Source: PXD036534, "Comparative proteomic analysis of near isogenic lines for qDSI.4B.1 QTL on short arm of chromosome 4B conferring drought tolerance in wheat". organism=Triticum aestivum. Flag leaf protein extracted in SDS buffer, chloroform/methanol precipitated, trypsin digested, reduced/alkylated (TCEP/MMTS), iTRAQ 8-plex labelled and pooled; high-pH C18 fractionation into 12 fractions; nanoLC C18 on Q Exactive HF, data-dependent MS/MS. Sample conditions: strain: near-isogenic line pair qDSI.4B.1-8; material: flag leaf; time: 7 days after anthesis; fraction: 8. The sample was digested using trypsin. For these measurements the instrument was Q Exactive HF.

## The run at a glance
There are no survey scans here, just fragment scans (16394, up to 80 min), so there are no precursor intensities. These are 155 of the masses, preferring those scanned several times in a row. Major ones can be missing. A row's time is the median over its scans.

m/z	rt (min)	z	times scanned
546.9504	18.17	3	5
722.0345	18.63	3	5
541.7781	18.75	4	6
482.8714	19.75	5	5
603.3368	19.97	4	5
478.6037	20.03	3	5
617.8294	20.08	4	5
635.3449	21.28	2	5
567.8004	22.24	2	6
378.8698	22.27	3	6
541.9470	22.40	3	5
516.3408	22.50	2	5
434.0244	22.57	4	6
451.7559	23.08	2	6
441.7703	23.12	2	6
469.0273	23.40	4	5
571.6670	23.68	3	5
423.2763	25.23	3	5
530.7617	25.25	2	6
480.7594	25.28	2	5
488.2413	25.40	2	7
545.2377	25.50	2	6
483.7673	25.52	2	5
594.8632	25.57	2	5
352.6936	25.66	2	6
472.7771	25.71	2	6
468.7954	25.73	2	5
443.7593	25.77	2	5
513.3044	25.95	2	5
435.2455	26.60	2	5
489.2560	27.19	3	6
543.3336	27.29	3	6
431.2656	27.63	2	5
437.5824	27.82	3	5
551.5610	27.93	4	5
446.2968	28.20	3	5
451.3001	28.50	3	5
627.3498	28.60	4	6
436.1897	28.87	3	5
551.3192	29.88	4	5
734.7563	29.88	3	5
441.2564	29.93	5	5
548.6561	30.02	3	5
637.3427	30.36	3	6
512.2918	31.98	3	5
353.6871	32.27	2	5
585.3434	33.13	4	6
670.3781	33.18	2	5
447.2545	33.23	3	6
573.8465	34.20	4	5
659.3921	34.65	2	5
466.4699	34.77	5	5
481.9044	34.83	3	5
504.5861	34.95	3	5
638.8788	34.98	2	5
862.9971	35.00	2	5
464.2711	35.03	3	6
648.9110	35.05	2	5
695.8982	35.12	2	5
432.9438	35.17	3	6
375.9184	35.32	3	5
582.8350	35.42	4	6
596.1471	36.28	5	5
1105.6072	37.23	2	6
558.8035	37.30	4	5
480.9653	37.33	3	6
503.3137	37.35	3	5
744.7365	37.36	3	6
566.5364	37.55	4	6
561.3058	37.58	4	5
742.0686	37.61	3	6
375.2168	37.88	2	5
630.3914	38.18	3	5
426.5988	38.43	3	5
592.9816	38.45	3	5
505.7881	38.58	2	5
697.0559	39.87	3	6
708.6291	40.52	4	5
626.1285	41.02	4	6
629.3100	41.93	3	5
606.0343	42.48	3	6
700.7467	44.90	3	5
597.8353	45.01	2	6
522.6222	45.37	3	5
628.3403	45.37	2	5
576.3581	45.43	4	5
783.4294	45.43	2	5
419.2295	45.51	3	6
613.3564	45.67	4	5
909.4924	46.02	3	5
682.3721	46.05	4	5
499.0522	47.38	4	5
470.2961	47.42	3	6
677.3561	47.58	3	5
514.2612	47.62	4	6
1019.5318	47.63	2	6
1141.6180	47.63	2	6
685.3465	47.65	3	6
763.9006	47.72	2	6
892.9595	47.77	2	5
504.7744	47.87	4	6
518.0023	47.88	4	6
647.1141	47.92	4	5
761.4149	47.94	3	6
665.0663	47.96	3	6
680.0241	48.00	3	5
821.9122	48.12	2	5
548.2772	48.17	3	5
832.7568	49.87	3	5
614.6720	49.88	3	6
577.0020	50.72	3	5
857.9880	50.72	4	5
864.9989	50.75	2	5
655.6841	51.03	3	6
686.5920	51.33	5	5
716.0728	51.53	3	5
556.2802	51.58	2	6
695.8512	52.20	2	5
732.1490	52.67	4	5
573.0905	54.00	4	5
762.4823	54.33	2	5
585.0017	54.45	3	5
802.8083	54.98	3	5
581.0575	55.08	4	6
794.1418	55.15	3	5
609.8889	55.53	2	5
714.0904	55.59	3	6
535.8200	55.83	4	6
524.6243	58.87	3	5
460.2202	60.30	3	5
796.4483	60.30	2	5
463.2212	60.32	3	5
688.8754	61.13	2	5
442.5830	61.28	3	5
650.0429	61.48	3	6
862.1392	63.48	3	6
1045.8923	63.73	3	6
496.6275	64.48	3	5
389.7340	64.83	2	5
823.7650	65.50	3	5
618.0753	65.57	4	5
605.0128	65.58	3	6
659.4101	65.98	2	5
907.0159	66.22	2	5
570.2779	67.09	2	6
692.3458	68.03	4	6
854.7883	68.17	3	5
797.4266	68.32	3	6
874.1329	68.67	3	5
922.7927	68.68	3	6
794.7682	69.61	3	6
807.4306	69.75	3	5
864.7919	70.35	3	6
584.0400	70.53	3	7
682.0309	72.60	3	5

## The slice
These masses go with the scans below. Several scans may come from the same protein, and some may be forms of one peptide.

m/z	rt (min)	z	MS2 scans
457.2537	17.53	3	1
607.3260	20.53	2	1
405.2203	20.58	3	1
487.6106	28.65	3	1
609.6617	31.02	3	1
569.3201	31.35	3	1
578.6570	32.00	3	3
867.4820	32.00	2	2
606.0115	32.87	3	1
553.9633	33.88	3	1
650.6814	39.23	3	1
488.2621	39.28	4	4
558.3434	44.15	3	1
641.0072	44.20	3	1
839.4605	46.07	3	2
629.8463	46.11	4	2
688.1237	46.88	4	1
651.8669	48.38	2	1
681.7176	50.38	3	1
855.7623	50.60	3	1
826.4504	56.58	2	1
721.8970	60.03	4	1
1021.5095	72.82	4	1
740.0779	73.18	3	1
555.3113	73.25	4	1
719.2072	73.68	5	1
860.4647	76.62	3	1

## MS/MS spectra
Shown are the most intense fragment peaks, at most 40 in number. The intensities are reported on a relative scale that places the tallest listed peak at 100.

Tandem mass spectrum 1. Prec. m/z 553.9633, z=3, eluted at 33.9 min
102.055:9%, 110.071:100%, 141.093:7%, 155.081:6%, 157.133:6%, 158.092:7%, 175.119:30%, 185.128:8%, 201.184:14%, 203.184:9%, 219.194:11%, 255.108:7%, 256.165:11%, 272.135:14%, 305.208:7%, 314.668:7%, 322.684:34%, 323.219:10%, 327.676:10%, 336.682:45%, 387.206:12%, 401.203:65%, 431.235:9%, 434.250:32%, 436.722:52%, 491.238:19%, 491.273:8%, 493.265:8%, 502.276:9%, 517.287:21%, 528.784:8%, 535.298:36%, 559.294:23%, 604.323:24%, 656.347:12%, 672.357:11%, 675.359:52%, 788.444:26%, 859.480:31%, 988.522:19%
Annotation: {"imm. H": 110.071, "b4 2+": 401.203, "b5 2+": 436.722, "y6": 675.359, "b3 2+": 336.682, "b2": 535.298, "b1": 434.250, "y8": 859.480, "y1": 175.119, "y7": 788.444, "y5": 604.323, "b2-H2O": 517.287, "y4": 491.238, "y9": 988.522, "y2-NH3": 272.135, "AIAM internal": 387.206, "b3": 672.357, "AIA internal": 256.165, "b3-H2O 2+": 327.676, "imm. E": 102.055, "AI internal": 185.128, "b6 2+": 493.265, "b7 2+": 528.784, "y1-NH3": 158.092, "AI-CO internal": 157.133}
Sequence: [+304.2054]-ETHEAIAIAMNR, high

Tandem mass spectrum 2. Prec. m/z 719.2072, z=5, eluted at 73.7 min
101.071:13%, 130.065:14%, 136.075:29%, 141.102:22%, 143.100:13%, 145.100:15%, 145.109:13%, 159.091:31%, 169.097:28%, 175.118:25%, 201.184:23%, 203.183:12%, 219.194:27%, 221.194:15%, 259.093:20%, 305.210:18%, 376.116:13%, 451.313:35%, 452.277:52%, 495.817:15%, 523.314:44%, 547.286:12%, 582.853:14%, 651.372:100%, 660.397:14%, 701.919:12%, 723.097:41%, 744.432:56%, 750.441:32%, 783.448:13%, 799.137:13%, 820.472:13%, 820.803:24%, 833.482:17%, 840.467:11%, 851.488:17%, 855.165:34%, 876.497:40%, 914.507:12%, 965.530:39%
Annotation: {"b3": 651.372, "y17 3+": 744.432, "b1": 452.277, "b2": 523.314, "y21 3+": 876.497, "b6": 965.530, "b4": 750.441, "PA internal": 169.097, "y1": 175.118, "y19 3+ M+1": 820.803, "PA-CO internal": 141.102, "intact tag": 305.210, "b5": 851.488, "b5-H2O": 833.482, "y6 2+": 495.817, "y9 2+": 660.397, "y11 2+": 783.448, "y19 3+": 820.472, "imm. Q": 101.071, "y22 3+": 914.507}
Sequence: [+304.2054]-FAQVTNPAIDPLREGLVM[+15.9949]SLEVNIGK[+304.2054]R, fairly high

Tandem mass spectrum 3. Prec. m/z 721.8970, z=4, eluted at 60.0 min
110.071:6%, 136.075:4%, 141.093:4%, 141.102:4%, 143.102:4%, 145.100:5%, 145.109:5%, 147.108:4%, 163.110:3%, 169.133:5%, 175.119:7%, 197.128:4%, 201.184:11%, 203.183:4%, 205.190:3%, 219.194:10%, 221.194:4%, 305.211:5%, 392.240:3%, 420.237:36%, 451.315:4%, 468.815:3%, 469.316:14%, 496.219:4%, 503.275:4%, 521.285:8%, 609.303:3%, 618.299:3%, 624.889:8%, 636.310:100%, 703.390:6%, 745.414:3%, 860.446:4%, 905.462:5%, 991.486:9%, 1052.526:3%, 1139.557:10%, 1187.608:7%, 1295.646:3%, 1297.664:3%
Annotation: {"b3 2+": 469.316, "y8": 991.486, "b6 2+": 624.889, "y10": 1187.608, "y1": 175.119, "intact tag": 305.211, "y7": 860.446, "y6": 745.414, "b1": 392.240}
Sequence: [+304.2054]-SIK[+304.2054]PVN[+0.9840]FQSSPVMDNETILR, fairly high

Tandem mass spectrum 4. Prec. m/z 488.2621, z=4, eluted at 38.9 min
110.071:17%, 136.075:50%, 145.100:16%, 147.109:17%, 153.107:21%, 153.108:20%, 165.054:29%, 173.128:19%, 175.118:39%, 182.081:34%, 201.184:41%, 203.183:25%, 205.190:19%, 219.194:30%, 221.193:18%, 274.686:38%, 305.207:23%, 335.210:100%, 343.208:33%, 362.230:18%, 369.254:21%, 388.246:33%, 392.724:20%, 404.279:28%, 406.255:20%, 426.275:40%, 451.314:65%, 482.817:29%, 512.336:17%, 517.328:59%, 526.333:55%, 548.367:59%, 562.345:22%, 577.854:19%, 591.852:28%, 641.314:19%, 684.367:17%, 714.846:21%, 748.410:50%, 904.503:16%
Annotation: {"y6 2+": 335.210, "y1": 175.118, "y3": 343.208, "b3": 562.345, "y13-NH3 2+": 714.846, "b1": 406.255, "y7 2+": 392.724, "b9 2+": 641.314}
Sequence: [+304.2054]-TVGAC[+45.9877]LDRN[+0.9840]GLRPAR, medium

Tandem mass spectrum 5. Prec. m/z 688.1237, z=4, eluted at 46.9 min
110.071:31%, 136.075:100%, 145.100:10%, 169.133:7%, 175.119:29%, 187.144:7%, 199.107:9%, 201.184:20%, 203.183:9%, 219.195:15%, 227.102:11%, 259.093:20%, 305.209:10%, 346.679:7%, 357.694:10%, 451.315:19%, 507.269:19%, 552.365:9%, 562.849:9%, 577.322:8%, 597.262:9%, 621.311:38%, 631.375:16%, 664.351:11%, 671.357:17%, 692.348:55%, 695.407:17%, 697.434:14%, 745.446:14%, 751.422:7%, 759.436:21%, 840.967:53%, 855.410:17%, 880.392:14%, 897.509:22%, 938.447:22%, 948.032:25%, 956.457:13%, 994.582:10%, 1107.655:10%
Annotation: {"imm. Y": 136.075, "b4": 692.348, "y14 2+": 840.967, "b3": 621.311, "imm. H": 110.071, "y1": 175.119, "y16 2+": 948.032, "b6-H2O": 938.447, "y15 2+": 897.509, "y13 2+": 759.436, "b2": 507.269, "y12 2+": 695.407, "b5": 855.410, "y11 2+": 631.375, "y6": 697.434, "b6": 956.457, "a4": 664.351, "y9-NH3": 994.582, "y10-NH3": 1107.655, "y10 2+": 562.849}
Sequence: [+304.2054]-SDNAYTIYQQHLASRPVNVLR, high

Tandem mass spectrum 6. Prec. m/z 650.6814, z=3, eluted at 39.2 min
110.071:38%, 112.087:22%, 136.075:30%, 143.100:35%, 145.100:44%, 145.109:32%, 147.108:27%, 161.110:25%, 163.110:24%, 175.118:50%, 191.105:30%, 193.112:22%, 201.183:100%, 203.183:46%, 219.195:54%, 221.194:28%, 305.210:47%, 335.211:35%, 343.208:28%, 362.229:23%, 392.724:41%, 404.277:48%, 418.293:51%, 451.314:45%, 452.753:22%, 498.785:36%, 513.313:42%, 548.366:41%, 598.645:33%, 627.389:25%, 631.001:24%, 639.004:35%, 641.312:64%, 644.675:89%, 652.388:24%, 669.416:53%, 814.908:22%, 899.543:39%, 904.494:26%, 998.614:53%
Annotation: {"precursor-H2O 3+": 644.675, "b9 2+": 641.312, "y6": 669.416, "y1": 175.118, "intact tag": 305.210, "y7 2+": 392.724, "y6 2+": 335.211, "y3": 343.208, "y6-NH3": 652.388, "imm. R-NH3": 112.087}
Sequence: [+304.2054]-TVGAC[+45.9877]LDRN[+0.9840]GLRPAR, low

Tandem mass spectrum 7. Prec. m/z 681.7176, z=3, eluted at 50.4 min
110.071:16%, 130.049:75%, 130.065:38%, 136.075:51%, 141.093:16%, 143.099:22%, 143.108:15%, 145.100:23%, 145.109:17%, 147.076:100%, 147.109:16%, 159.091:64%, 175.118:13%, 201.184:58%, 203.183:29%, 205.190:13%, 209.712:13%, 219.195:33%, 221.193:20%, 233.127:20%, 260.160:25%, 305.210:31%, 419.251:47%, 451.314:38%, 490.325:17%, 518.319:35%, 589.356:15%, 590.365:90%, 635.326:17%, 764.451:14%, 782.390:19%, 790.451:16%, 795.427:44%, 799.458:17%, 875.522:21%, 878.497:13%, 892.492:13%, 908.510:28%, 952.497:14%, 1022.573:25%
Annotation: {"y1": 147.076, "b6 2+": 590.365, "y1-NH3": 130.049, "imm. W": 159.091, "imm. Y": 136.075, "b1": 419.251, "b2": 518.319, "intact tag": 305.210, "y2": 260.160, "a2": 490.325, "b10 2+": 799.458, "b10-H2O 2+": 790.451, "b3": 589.356, "AK[+304.2054]PY internal": 764.451, "b11 2+": 892.492}
Sequence: [+304.2054]-NVASAK[+304.2054]PYGTWLQ, high

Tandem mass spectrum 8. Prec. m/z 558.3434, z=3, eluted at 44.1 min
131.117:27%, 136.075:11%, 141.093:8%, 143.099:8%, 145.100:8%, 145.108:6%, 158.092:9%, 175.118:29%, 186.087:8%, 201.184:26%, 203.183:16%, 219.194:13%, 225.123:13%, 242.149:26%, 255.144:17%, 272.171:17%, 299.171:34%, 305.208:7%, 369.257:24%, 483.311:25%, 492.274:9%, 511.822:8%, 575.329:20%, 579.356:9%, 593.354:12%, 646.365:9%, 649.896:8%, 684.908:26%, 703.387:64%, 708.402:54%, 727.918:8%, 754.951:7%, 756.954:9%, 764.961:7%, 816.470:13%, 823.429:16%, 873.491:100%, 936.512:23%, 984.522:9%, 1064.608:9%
Annotation: {"y6": 708.402, "y1": 175.118, "b3 2+": 483.311, "b1 2+": 369.257, "y8": 936.512, "y7": 823.429, "b5 2+": 593.354, "imm. Y": 136.075, "y1-NH3": 158.092, "b4 2+": 511.822, "b6 2+": 649.896}
Sequence: [+304.2054]-K[+304.2054]LDGYLLSR, high

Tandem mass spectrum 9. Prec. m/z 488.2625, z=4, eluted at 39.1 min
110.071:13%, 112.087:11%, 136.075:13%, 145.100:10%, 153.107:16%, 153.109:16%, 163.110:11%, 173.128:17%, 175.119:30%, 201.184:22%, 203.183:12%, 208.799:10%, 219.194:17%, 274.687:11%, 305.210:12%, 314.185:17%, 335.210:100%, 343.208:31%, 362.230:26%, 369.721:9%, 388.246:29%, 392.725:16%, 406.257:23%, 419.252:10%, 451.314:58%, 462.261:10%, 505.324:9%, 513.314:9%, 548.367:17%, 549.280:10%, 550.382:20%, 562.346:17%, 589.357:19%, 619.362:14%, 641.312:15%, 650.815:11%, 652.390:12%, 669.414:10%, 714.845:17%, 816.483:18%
Annotation: {"y6 2+": 335.210, "y3": 343.208, "y1": 175.119, "b1": 406.257, "b3": 562.346, "y13-NH3 2+": 714.845, "y8 3+": 314.185, "y7 2+": 392.725, "b9 2+": 641.312, "y6-NH3": 652.390, "intact tag": 305.210, "imm. R-NH3": 112.087, "y11-NH3 2+": 650.815, "y6": 669.414, "y8-NH3 2+": 462.261, "b2": 505.324}
Sequence: [+304.2054]-TVGAC[+45.9877]LDRN[+0.9840]GLRPAR, high

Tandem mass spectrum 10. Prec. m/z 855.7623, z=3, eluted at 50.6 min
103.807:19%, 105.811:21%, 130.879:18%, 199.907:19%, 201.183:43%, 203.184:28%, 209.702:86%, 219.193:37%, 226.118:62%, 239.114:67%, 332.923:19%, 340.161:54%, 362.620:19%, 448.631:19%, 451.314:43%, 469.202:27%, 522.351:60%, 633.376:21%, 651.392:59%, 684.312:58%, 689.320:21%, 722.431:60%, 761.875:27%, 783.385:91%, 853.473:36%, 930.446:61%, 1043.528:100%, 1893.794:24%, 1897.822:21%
Annotation: {"b10": 1043.528, "b8": 783.385, "b2": 239.114, "PQ internal": 226.118, "b9": 930.446, "y4": 722.431, "y2": 522.351, "y3": 651.392, "b7": 684.312, "b3": 340.161, "y1": 451.314, "y5": 853.473, "y11 2+": 761.875, "PQNE internal": 469.202, "y3-H2O": 633.376, "b18-NH3": 1897.822}
Sequence: THTGVGMVFLPQNENSMAEAK[+304.2054], high

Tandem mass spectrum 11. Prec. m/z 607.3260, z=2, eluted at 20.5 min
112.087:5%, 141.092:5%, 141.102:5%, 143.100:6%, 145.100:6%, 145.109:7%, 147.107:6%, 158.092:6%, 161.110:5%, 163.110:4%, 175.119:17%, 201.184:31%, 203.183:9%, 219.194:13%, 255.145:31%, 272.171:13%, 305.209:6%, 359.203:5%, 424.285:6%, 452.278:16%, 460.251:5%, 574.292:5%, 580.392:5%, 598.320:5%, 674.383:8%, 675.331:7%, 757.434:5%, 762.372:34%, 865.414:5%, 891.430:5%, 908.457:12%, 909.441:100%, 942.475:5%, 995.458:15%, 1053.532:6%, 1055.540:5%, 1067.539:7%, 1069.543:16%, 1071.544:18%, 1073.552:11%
Annotation: {"y7": 762.372, "y2-NH3": 255.145, "y1": 175.119, "b1": 452.278, "y2": 272.171, "y6": 675.331, "y1-NH3": 158.092, "a1": 424.285, "y4": 460.251, "imm. R-NH3": 112.087, "y5": 574.292, "b6": 942.475, "precursor-H2O 2+": 598.320, "y3": 359.203}
Sequence: [+304.2054]-FSTNTSPR, high

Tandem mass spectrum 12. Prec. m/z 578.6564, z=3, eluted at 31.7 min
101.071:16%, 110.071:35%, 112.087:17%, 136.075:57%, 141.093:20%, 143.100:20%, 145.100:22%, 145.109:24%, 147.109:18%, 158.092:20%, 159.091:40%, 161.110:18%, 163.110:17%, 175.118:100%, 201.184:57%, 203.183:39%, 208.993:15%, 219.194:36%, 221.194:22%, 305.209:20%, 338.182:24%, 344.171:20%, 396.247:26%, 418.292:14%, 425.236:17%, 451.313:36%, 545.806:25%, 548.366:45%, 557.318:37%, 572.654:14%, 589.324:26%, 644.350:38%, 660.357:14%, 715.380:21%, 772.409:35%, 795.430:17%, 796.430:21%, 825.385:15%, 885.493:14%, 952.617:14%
Annotation: {"y1": 175.118, "imm. W": 159.091, "y5": 644.350, "y4": 557.318, "y6": 772.409, "b8 2+": 589.324, "b7 2+": 545.806, "y2-NH3": 344.171, "y1-NH3": 158.092, "b5 2+": 425.236, "imm. R-NH3": 112.087, "imm. Q": 101.071, "b3-NH3": 660.357, "y7": 885.493, "precursor-H2O 3+": 572.654}
Sequence: [+304.2054]-SREATIQSPVWR, fairly high

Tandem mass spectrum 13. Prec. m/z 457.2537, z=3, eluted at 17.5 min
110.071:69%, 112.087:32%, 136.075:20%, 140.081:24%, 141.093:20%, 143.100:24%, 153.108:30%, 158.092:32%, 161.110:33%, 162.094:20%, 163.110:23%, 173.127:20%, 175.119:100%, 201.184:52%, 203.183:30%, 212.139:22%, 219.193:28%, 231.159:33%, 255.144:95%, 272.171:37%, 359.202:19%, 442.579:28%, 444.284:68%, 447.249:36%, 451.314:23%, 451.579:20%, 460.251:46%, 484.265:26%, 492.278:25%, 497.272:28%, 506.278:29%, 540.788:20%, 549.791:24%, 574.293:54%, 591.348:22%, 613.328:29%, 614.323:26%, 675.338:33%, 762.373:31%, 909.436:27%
Against scan 11, this peptide measures about 156.10 Da heavier. The peaks in common include that scan's y1, y2, y3, y4, y5, y6 and y7.
Annotation: {"y1": 175.119, "y2-NH3": 255.144, "y5": 574.293, "y4": 460.251, "y2": 272.171, "y6": 675.338, "b1 2+": 231.159, "y1-NH3": 158.092, "imm. R-NH3": 112.087, "y7": 762.373, "b6 2+": 506.278, "b6-H2O 2+": 497.272, "y8": 909.436, "b7 2+": 549.791, "b2-NH3": 591.348, "b7-H2O 2+": 540.788, "precursor-NH3 3+": 451.579, "y3": 359.202}
Sequence: [+304.2054]-RFSTNTSPR, high

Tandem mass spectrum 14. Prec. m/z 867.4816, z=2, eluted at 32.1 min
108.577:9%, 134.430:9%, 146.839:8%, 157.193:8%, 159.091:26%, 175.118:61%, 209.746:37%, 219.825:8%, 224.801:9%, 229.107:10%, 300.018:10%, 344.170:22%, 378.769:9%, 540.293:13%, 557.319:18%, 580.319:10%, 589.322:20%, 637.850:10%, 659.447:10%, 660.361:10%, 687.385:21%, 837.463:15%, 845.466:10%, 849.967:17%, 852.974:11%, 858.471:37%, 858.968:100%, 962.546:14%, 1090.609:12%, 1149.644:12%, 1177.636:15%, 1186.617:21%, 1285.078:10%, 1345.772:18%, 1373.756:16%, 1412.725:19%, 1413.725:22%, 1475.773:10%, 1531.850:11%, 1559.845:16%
Same neutral mass as scan 12, at another charge and at about the same time. The peaks in common include that scan's b8 2+, y1 and y4.
Annotation: {"precursor-NH3 2+": 858.968, "y1": 175.118, "precursor-H2O 2+": 858.471, "imm. W": 159.091, "y2-NH3": 344.170, "y10": 1186.617, "b10 2+": 687.385, "b8 2+": 589.322, "a10": 1345.772, "y4": 557.319, "b11": 1559.845, "b10": 1373.756, "b8": 1177.636, "b6": 962.546, "y4-NH3": 540.293, "a8": 1149.644, "b7": 1090.609, "a11": 1531.850, "b8-H2O 2+": 580.319, "b3-NH3": 660.361, "b9 2+": 637.850}
Sequence: [+304.2054]-SREATIQSPVWR, high

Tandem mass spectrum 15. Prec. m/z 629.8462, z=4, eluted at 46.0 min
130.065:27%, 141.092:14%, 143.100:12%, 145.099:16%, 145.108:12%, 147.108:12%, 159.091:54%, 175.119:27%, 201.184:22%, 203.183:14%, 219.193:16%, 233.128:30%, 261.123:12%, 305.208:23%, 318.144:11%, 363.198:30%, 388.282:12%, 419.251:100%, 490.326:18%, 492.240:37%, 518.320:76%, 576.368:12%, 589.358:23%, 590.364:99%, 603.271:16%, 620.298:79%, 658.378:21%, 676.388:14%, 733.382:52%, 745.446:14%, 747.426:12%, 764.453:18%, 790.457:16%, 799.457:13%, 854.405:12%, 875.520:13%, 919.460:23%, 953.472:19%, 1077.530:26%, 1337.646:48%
Compared with scan 7, this peptide measures about 473.22 Da heavier. Recurring here: that scan's b1, b2, b3, b6 2+ and b10 2+. Shifted by that mass: that scan's y1 to 620.298 (y5 here), y2 to 733.382 (y6 here).
Annotation: {"b1": 419.251, "b6 2+": 590.364, "y5": 620.298, "b2": 518.320, "imm. W": 159.091, "y6": 733.382, "y11": 1337.646, "y4": 492.240, "PY-CO internal": 233.128, "y3": 363.198, "y1": 175.119, "y9": 1077.530, "y7": 919.460, "b3": 589.358, "b4-H2O": 658.378, "AK[+304.2054]PY internal": 764.453, "a2": 490.326, "b10-H2O 2+": 790.457, "y5-NH3": 603.271, "b4": 676.388, "b10 2+": 799.457, "PY internal": 261.123, "b5": 747.426, "PYG internal": 318.144}
Sequence: [+304.2054]-NVASAK[+304.2054]PYGTWLQESTR, high

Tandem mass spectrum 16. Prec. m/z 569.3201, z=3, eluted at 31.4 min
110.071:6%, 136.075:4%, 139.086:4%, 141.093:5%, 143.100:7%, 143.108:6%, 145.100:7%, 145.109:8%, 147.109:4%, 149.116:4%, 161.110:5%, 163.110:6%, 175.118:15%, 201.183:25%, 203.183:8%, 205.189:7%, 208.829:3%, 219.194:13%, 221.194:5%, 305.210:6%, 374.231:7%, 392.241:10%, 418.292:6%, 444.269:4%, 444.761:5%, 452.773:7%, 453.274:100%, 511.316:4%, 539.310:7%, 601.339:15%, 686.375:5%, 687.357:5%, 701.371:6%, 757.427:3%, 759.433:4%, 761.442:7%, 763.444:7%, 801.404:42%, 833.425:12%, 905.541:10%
Annotation: {"y5 2+": 453.274, "b4": 801.404, "y1": 175.118, "y5": 905.541, "b1": 392.241, "b2": 539.310, "intact tag": 305.210, "y5-NH3 2+": 444.761, "b3": 686.375, "a2": 511.316, "y5-H2O 2+": 444.269}
Sequence: [+304.2054]-SFFDPSK[+304.2054]NR, high

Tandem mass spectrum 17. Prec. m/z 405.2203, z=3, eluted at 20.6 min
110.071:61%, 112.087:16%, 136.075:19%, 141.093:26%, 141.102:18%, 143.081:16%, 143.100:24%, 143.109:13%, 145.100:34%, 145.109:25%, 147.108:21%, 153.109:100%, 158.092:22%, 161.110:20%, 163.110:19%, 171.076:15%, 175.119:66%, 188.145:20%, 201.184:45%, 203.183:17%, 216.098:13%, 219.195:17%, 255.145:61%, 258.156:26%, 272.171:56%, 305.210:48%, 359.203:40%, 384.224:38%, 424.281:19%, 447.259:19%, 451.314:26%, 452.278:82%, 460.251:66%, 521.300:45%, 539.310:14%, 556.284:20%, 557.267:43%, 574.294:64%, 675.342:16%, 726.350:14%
Same neutral mass as scan 11, at another charge and at about the same time. Recurring here: that scan's b1, y1, y2, y3, y4, y5 and y6.
Annotation: {"b1": 452.278, "y1": 175.119, "y4": 460.251, "y5": 574.294, "y2-NH3": 255.145, "y2": 272.171, "intact tag": 305.210, "b2-H2O": 521.300, "y5-NH3": 557.267, "y3": 359.203, "y1-NH3": 158.092, "y5-H2O": 556.284, "y6": 675.342, "imm. R-NH3": 112.087, "b2": 539.310, "TN internal": 216.098}
Sequence: [+304.2054]-FSTNTSPR, high

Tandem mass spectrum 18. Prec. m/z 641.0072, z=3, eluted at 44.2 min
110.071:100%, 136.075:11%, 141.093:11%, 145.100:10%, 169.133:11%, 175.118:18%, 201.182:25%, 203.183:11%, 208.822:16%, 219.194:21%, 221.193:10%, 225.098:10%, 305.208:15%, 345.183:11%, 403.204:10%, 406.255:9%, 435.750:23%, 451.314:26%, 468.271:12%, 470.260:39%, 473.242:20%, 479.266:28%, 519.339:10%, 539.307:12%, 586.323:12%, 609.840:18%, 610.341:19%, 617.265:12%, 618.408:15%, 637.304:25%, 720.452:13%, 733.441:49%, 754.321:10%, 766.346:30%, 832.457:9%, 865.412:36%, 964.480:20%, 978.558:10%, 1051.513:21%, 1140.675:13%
Annotation: {"imm. H": 110.071, "b4": 733.441, "b6-H2O 2+": 470.260, "y9": 865.412, "y8": 766.346, "b6 2+": 479.266, "y7": 637.304, "b5 2+": 435.750, "y11": 1051.513, "y10": 964.480, "y1": 175.118, "b3": 618.408, "HS internal": 225.098, "b2": 519.339, "y5": 403.204, "b1": 406.255}
Sequence: [+304.2054]-TLVDHSVVESFGGGGR, high

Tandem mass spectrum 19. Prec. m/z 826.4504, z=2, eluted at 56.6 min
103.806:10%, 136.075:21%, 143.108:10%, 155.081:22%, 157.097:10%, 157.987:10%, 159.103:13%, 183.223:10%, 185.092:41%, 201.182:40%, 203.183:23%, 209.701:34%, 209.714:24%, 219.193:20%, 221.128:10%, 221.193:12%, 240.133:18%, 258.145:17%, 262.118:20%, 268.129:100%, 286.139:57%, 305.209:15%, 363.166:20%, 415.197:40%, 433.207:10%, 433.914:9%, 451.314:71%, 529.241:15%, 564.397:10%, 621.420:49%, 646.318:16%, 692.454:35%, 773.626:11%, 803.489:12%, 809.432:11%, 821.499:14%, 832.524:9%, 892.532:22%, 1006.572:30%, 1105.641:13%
Annotation: {"b3-H2O": 268.129, "y1": 451.314, "b3": 286.139, "y3": 621.420, "b2": 185.092, "b4-H2O": 415.197, "y4": 692.454, "y7": 1006.572, "y6": 892.532, "TFN internal": 363.166, "FN internal": 262.118, "a3": 258.145, "b6": 646.318, "intact tag": 305.209, "b5-H2O": 529.241, "y5": 821.499, "y8": 1105.641, "y5-H2O": 803.489, "y2": 564.397, "a2": 157.097, "b4": 433.207}
Sequence: [+42.0106]-AATFNVNAEAGLK[+304.2054], high

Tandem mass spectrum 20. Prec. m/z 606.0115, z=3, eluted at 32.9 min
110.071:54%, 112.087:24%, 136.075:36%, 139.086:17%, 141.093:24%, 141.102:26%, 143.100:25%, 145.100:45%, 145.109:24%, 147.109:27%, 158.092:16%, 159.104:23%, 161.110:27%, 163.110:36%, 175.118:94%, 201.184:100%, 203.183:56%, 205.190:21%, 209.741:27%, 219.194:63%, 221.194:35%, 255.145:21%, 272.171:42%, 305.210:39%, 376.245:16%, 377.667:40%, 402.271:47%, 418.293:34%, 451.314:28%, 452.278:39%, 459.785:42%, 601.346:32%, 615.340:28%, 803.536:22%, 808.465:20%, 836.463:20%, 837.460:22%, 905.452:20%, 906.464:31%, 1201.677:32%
Annotation: {"y1": 175.118, "y4 2+": 402.271, "y2": 272.171, "y5 2+": 459.785, "b1": 452.278, "intact tag": 305.210, "imm. Y": 136.075, "y8 2+": 601.346, "y8": 1201.677, "b2": 615.340, "imm. R-NH3": 112.087, "y4": 803.536, "y2-NH3": 255.145, "y1-NH3": 158.092}
Sequence: [+304.2054]-FYPADDVK[+304.2054]PR, high

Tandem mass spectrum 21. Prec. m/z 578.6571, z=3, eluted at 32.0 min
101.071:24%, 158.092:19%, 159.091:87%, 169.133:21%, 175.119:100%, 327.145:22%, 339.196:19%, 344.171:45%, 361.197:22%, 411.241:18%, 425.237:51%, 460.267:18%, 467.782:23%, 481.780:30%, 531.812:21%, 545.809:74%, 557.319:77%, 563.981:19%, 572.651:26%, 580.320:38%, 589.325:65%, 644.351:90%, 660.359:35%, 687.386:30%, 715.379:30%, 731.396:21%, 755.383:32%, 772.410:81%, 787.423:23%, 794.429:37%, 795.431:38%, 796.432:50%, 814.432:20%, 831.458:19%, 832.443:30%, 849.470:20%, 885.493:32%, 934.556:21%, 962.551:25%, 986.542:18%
The same neutral mass as scan 14, at another charge and at about the same time. The peaks in common include scan 14's b6, b8 2+, b10 2+, y1 and y4.
Annotation: {"y1": 175.119, "y5": 644.351, "imm. W": 159.091, "y6": 772.410, "y4": 557.319, "b7 2+": 545.809, "b8 2+": 589.325, "b5 2+": 425.237, "y2-NH3": 344.171, "b8-H2O 2+": 580.320, "b3-NH3": 660.359, "y7": 885.493, "y6-NH3": 755.383, "b5-NH3": 832.443, "b6 2+": 481.780, "b10 2+": 687.386, "precursor-H2O 3+": 572.651, "b6": 962.551, "imm. Q": 101.071, "y2": 361.197, "a6": 934.556, "b4-NH3": 731.396, "b5": 849.470, "y1-NH3": 158.092, "b5-H2O": 831.458, "b3 2+": 339.196, "y8": 986.542, "y3": 460.267}
Sequence: [+304.2054]-SREATIQSPVWR, high

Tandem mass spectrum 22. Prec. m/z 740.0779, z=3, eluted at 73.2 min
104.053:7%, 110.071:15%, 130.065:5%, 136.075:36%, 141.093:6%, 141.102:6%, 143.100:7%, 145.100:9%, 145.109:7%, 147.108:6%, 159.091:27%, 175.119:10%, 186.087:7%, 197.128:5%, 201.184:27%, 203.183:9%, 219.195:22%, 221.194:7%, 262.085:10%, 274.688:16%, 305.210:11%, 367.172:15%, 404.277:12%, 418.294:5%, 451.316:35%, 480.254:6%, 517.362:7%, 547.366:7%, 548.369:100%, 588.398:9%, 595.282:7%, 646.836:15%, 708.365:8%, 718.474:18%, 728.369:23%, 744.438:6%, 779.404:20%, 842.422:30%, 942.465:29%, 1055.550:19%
Annotation: {"y2": 548.369, "imm. Y": 136.075, "y1": 451.316, "b8": 942.465, "b7": 779.404, "b9": 1055.550, "y4": 718.474, "y2 2+": 274.688, "b3": 367.172, "imm. H": 110.071, "intact tag": 305.210, "M[+15.9949]N internal": 262.085, "b6": 708.365, "b5": 595.282, "NA internal": 186.087, "imm. M": 104.053, "b4": 480.254}
Sequence: TQHIDLAYLLM[+15.9949]NAGLPK[+304.2054], high

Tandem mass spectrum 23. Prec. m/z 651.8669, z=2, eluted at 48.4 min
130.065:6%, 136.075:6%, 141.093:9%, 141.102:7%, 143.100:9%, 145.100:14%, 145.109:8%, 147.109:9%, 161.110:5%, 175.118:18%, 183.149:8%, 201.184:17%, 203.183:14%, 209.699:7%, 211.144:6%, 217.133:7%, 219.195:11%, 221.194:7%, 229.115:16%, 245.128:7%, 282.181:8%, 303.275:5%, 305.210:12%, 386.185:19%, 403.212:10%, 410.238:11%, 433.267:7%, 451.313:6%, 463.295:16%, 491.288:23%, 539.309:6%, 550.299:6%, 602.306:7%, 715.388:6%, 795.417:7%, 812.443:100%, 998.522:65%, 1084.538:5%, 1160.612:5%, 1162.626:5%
Annotation: {"y7": 812.443, "b1": 491.288, "y3-NH3": 386.185, "y1": 175.118, "a1": 463.295, "intact tag": 305.210, "PLAQ internal": 410.238, "y3": 403.212, "PLA internal": 282.181, "y7-NH3": 795.417, "y5": 602.306, "y6": 715.388}
Sequence: [+304.2054]-WPLAQPMR, high

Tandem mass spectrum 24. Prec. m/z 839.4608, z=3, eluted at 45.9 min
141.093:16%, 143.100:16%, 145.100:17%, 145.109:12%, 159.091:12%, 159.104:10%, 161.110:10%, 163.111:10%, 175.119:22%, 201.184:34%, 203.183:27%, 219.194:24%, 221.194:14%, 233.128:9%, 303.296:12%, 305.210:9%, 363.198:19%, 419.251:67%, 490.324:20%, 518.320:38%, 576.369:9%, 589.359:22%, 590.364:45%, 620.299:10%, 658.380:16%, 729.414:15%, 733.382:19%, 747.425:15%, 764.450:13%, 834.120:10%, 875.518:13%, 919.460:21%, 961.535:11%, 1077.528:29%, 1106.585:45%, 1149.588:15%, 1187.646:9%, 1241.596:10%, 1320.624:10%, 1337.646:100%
The same neutral mass as scan 15, in a different charge state and at about the same time. Shared peaks include scan 15's b6 2+, y1, y3, y5, y6, y7, y9 and y11.
Annotation: {"y11": 1337.646, "b1": 419.251, "b6 2+": 590.364, "b2": 518.320, "y9": 1077.528, "b3": 589.359, "y1": 175.119, "y7": 919.460, "a2": 490.324, "y6": 733.382, "y3": 363.198, "b4-H2O": 658.380, "b5": 747.425, "b5-H2O": 729.414, "imm. W": 159.091, "y5": 620.299, "y11-NH3": 1320.624, "intact tag": 305.210}
Sequence: [+304.2054]-NVASAK[+304.2054]PYGTWLQESTR, high

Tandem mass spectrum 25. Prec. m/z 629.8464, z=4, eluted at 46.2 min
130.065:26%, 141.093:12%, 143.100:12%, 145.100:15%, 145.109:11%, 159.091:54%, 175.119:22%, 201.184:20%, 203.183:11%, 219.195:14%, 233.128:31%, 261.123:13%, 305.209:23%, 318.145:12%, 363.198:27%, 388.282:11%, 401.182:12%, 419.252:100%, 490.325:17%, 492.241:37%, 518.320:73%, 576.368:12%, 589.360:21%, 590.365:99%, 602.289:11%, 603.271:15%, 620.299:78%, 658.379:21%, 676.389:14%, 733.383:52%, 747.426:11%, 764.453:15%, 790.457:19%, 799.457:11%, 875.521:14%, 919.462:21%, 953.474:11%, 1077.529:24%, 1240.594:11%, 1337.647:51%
The same precursor as scan 15 and at about the same time. The peaks in common include that scan's y1, y3, y4, y5, y6, y7, y9 and y11.
Annotation: {"b1": 419.252, "b6 2+": 590.365, "y5": 620.299, "b2": 518.320, "imm. W": 159.091, "y6": 733.383, "y11": 1337.647, "y4": 492.241, "PY-CO internal": 233.128, "y3": 363.198, "y9": 1077.529, "y1": 175.119, "b4-H2O": 658.379, "y7": 919.462, "b3": 589.360, "b10-H2O 2+": 790.457, "a2": 490.325, "y5-NH3": 603.271, "b4": 676.389, "PY internal": 261.123, "PYG internal": 318.145, "b5": 747.426, "y10": 1240.594, "y5-H2O": 602.289, "b10 2+": 799.457}
Sequence: [+304.2054]-NVASAK[+304.2054]PYGTWLQESTR, high

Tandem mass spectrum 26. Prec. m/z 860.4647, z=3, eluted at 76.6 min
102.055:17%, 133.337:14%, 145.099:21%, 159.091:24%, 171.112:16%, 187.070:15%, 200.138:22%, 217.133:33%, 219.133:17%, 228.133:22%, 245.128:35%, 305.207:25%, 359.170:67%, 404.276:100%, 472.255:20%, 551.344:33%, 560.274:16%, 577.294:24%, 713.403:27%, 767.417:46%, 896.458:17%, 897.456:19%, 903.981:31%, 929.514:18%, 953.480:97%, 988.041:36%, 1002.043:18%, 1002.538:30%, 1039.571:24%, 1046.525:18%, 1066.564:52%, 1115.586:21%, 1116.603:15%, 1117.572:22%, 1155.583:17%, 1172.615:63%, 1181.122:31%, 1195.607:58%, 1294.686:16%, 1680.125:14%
Annotation: {"b1": 404.276, "b6": 953.480, "PFN internal": 359.170, "y10": 1172.615, "b8": 1195.607, "b7": 1066.564, "b4": 767.417, "PF internal": 245.128, "b2": 551.344, "PF-CO internal": 217.133, "b18 2+": 1181.122, "b13 2+": 903.981, "b15 2+ M+1": 1002.538, "imm. W": 159.091, "y5": 577.294, "NL-CO internal": 200.138, "NL internal": 228.133, "y9": 1115.586, "PFNL internal": 472.255, "b5 M+1": 897.456, "y8": 929.514, "b15 2+": 1002.043, "b5": 896.458, "y10-NH3": 1155.583, "imm. E": 102.055, "y2": 219.133, "y5-NH3": 560.274, "GL internal": 171.112, "b9": 1294.686, "EG internal": 187.070}
Sequence: [+304.2054]-VFTDEGLEVLGWRPVPFNLS, high

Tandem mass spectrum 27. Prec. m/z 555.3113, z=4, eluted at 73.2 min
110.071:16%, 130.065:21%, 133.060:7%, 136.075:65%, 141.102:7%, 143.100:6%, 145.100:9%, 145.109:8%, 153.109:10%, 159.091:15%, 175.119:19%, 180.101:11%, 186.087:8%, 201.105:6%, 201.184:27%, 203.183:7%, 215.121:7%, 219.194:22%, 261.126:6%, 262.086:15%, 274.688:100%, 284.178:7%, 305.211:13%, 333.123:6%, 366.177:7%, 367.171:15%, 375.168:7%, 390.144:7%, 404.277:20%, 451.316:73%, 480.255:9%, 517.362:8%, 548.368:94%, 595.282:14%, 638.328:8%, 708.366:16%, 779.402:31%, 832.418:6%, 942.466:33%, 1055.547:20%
Same neutral mass as scan 22, in a different charge state and at about the same time. Recurring here: that scan's b5, b6, b7, b8, b9, y1, y2 and y2 2+.
Annotation: {"y2 2+": 274.688, "y2": 548.368, "y1": 451.316, "imm. Y": 136.075, "b8": 942.466, "b7": 779.402, "b9": 1055.547, "b6": 708.366, "imm. H": 110.071, "M[+15.9949]N internal": 262.086, "b3": 367.171, "b5": 595.282, "intact tag": 305.211, "b4": 480.255, "NA internal": 186.087, "LM[+15.9949]N internal": 375.168, "M[+15.9949]NAG internal": 390.144, "HID internal": 366.177, "M[+15.9949]NA internal": 333.123, "LM[+15.9949] internal": 261.126}
Sequence: TQHIDLAYLLM[+15.9949]NAGLPK[+304.2054], high

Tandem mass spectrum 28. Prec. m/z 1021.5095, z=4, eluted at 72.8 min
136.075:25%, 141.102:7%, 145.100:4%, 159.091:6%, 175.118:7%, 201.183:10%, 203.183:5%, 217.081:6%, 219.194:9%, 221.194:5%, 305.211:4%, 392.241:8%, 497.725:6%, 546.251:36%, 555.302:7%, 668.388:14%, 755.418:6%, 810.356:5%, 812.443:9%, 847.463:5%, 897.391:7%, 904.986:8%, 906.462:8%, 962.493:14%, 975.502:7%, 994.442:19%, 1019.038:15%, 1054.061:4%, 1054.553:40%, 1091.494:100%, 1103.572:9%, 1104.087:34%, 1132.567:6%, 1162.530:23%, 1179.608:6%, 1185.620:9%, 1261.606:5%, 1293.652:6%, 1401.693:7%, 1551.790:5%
Annotation: {"y10": 1091.494, "b14 2+": 1054.553, "y10 2+": 546.251, "b15 2+": 1104.087, "imm. Y": 136.075, "y11": 1162.530, "y9": 994.442, "b13 2+": 1019.038, "b12 2+": 962.493, "b3": 668.388, "b7": 1103.572, "b5": 812.443, "b16 2+": 1185.620, "b1": 392.241, "b11 2+": 904.986, "b2": 555.302, "y1": 175.118, "y8": 897.391, "b6": 975.502, "b20-H2O 2+": 1401.693, "b4": 755.418, "y9 2+": 497.725, "b18 2+": 1293.652, "SE internal": 217.081, "b10 2+": 847.463, "y12": 1261.606, "y7": 810.356, "intact tag": 305.211}
Sequence: [+304.2054]-SYISGYQASK[+304.2054]DDLAVYSEFSVAPPSTC[+45.9877]TNVAR picked at isotope +2, high

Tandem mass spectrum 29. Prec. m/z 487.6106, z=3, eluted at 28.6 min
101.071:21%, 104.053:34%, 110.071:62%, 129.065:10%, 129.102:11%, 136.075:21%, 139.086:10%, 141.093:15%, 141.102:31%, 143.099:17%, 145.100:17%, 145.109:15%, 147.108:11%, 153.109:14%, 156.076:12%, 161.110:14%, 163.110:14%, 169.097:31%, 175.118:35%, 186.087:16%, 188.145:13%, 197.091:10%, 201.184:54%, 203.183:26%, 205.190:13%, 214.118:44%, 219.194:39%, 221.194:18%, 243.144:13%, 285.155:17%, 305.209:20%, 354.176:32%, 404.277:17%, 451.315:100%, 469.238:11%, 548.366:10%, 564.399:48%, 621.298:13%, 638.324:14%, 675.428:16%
Annotation: {"y1": 451.315, "y2": 564.399, "b2": 214.118, "imm. M": 104.053, "NAPA internal": 354.176, "imm. Q": 101.071, "intact tag": 305.209, "b3": 285.155, "y3-NH3": 675.428, "b7": 638.324, "b7-NH3": 621.298, "b2-NH3": 197.091}
Sequence: VNAPAGQMQLK[+304.2054], high

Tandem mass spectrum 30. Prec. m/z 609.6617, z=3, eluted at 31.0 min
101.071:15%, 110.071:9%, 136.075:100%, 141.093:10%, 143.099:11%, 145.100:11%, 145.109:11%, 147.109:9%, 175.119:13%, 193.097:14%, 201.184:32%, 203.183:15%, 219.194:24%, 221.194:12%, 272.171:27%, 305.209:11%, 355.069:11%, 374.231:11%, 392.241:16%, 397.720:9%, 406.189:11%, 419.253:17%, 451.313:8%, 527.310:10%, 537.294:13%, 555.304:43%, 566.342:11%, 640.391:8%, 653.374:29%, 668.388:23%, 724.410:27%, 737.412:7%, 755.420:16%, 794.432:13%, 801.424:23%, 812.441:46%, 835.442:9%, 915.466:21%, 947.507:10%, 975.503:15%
Annotation: {"imm. Y": 136.075, "b5": 812.441, "b2": 555.304, "y3": 653.374, "y4": 724.410, "b3": 668.388, "b1": 392.241, "b4": 755.420, "imm. Q": 101.071, "b6": 975.503, "b5-H2O": 794.432, "b2-H2O": 537.294, "y2": 566.342, "intact tag": 305.209, "a2": 527.310, "a6": 947.507, "y5-NH3": 835.442, "a3": 640.391, "b4-H2O": 737.412}
Sequence: [+304.2054]-SYISGYQASK[+304.2054]D, high

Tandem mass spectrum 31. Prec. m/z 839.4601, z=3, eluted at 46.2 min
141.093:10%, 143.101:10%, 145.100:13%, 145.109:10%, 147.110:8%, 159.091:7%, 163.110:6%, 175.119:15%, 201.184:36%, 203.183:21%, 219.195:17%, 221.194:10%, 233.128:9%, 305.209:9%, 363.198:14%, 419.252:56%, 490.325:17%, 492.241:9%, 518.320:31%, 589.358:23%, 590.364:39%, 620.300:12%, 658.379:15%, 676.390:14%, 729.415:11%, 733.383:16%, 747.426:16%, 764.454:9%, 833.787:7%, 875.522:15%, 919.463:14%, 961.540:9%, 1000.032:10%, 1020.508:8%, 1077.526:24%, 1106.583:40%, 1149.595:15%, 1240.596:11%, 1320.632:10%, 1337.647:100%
Same neutral mass as scan 25, in a different charge state and at about the same time. Recurring here: scan 25's y3, y4, y5, y6, y7, y9, y10 and y11.
Annotation: {"y11": 1337.647, "b1": 419.252, "b6 2+": 590.364, "b2": 518.320, "y9": 1077.526, "b3": 589.358, "a2": 490.325, "y6": 733.383, "b5": 747.426, "y1": 175.119, "b4-H2O": 658.379, "y3": 363.198, "b4": 676.390, "y7": 919.463, "y5": 620.300, "y10": 1240.596, "b5-H2O": 729.415, "y15 2+": 1000.032, "y11-NH3": 1320.632, "y4": 492.241, "y8": 1020.508, "imm. W": 159.091, "precursor-NH3 3+": 833.787}
Sequence: [+304.2054]-NVASAK[+304.2054]PYGTWLQESTR, high

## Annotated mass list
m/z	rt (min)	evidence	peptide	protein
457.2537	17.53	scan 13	[+304.2054]-RFSTNTSPR	FdGOGAT-B
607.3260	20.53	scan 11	[+304.2054]-FSTNTSPR	FdGOGAT-B
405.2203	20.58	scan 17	[+304.2054]-FSTNTSPR	FdGOGAT-B
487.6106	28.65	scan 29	VNAPAGQMQLK[+304.2054]	FdGOGAT-B
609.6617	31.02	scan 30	[+304.2054]-SYISGYQASK[+304.2054]D	Translation elongation factor EF1B beta/delta subunit guanine nucleotide exchange domain-containing protein (A0A9R1EQT1)
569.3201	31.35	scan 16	[+304.2054]-SFFDPSK[+304.2054]NR	Uncharacterized protein (A0A3B6CE15)
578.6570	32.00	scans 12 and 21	[+304.2054]-SREATIQSPVWR	FdGOGAT-B
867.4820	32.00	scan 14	[+304.2054]-SREATIQSPVWR	FdGOGAT-B
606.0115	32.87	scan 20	[+304.2054]-FYPADDVK[+304.2054]PR	60S ribosomal protein L6 (A0A3B6PN57)
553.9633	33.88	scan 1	[+304.2054]-ETHEAIAIAMNR	FdGOGAT-B
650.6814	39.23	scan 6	[+304.2054]-TVGAC[+45.9877]LDRN[+0.9840]GLRPAR (uncertain)	FdGOGAT-B, if the peptide is right
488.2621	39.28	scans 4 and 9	[+304.2054]-TVGAC[+45.9877]LDRN[+0.9840]GLRPAR	FdGOGAT-B
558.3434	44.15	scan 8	[+304.2054]-K[+304.2054]LDGYLLSR	Translation elongation factor EF1B beta/delta subunit guanine nucleotide exchange domain-containing protein (A0A9R1EQT1)
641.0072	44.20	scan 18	[+304.2054]-TLVDHSVVESFGGGGR	Uncharacterized protein (A0A3B6CE15)
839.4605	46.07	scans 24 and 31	[+304.2054]-NVASAK[+304.2054]PYGTWLQESTR	FdGOGAT-B
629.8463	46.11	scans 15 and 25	[+304.2054]-NVASAK[+304.2054]PYGTWLQESTR	FdGOGAT-B
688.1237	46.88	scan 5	[+304.2054]-SDNAYTIYQQHLASRPVNVLR	FdGOGAT-B
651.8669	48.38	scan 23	[+304.2054]-WPLAQPMR	FdGOGAT-B
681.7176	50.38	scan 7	[+304.2054]-NVASAK[+304.2054]PYGTWLQ	FdGOGAT-B
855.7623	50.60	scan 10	THTGVGMVFLPQNENSMAEAK[+304.2054]	FdGOGAT-B
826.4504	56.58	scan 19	[+42.0106]-AATFNVNAEAGLK[+304.2054]	Translation elongation factor EF1B beta/delta subunit guanine nucleotide exchange domain-containing protein (A0A9R1EQT1)
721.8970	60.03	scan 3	[+304.2054]-SIK[+304.2054]PVN[+0.9840]FQSSPVMDNETILR	FdGOGAT-B
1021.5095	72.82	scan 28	[+304.2054]-SYISGYQASK[+304.2054]DDLAVYSEFSVAPPSTC[+45.9877]TNVAR picked at isotope +2	Translation elongation factor EF1B beta/delta subunit guanine nucleotide exchange domain-containing protein (A0A9R1EQT1)
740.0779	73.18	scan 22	TQHIDLAYLLM[+15.9949]NAGLPK[+304.2054]	FdGOGAT-B
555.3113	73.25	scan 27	TQHIDLAYLLM[+15.9949]NAGLPK[+304.2054]	FdGOGAT-B
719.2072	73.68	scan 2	[+304.2054]-FAQVTNPAIDPLREGLVM[+15.9949]SLEVNIGK[+304.2054]R	FdGOGAT-B
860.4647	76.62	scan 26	[+304.2054]-VFTDEGLEVLGWRPVPFNLS	FdGOGAT-B

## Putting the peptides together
- Scans 1, 2, 3, 5, 7, 9, 10, 11, 12, 13, 14, 15, 17, 21, 22, 23, 24, 25, 26, 27, 29 and 31: 15 peptides of glutamate synthase (ferredoxin) (FdGOGAT-B, A0A866W0J1). These scans cover residues 158-178, 184-203, 299-315, 335-346, 432-446, 501-537, 591-617, 907-927, 967-978, 1319-1335 and 1558-1568 of its 1630 residues. Scans 4 and 6 may belong here too.
- Scans 8, 19, 28 and 30: 4 peptides of Translation elongation factor EF1B beta/delta subunit guanine nucleotide exchange domain-containing protein (CAMPLR22A2D_LOCUS1597, A0A9R1EQT1). These scans cover residues 2-55 of its 226 residues.
- Scans 16 and 18: 2 peptides of Uncharacterized protein (LOC123046941, A0A3B6CE15). These scans cover residues 318-326 and 516-531 of its 594 residues.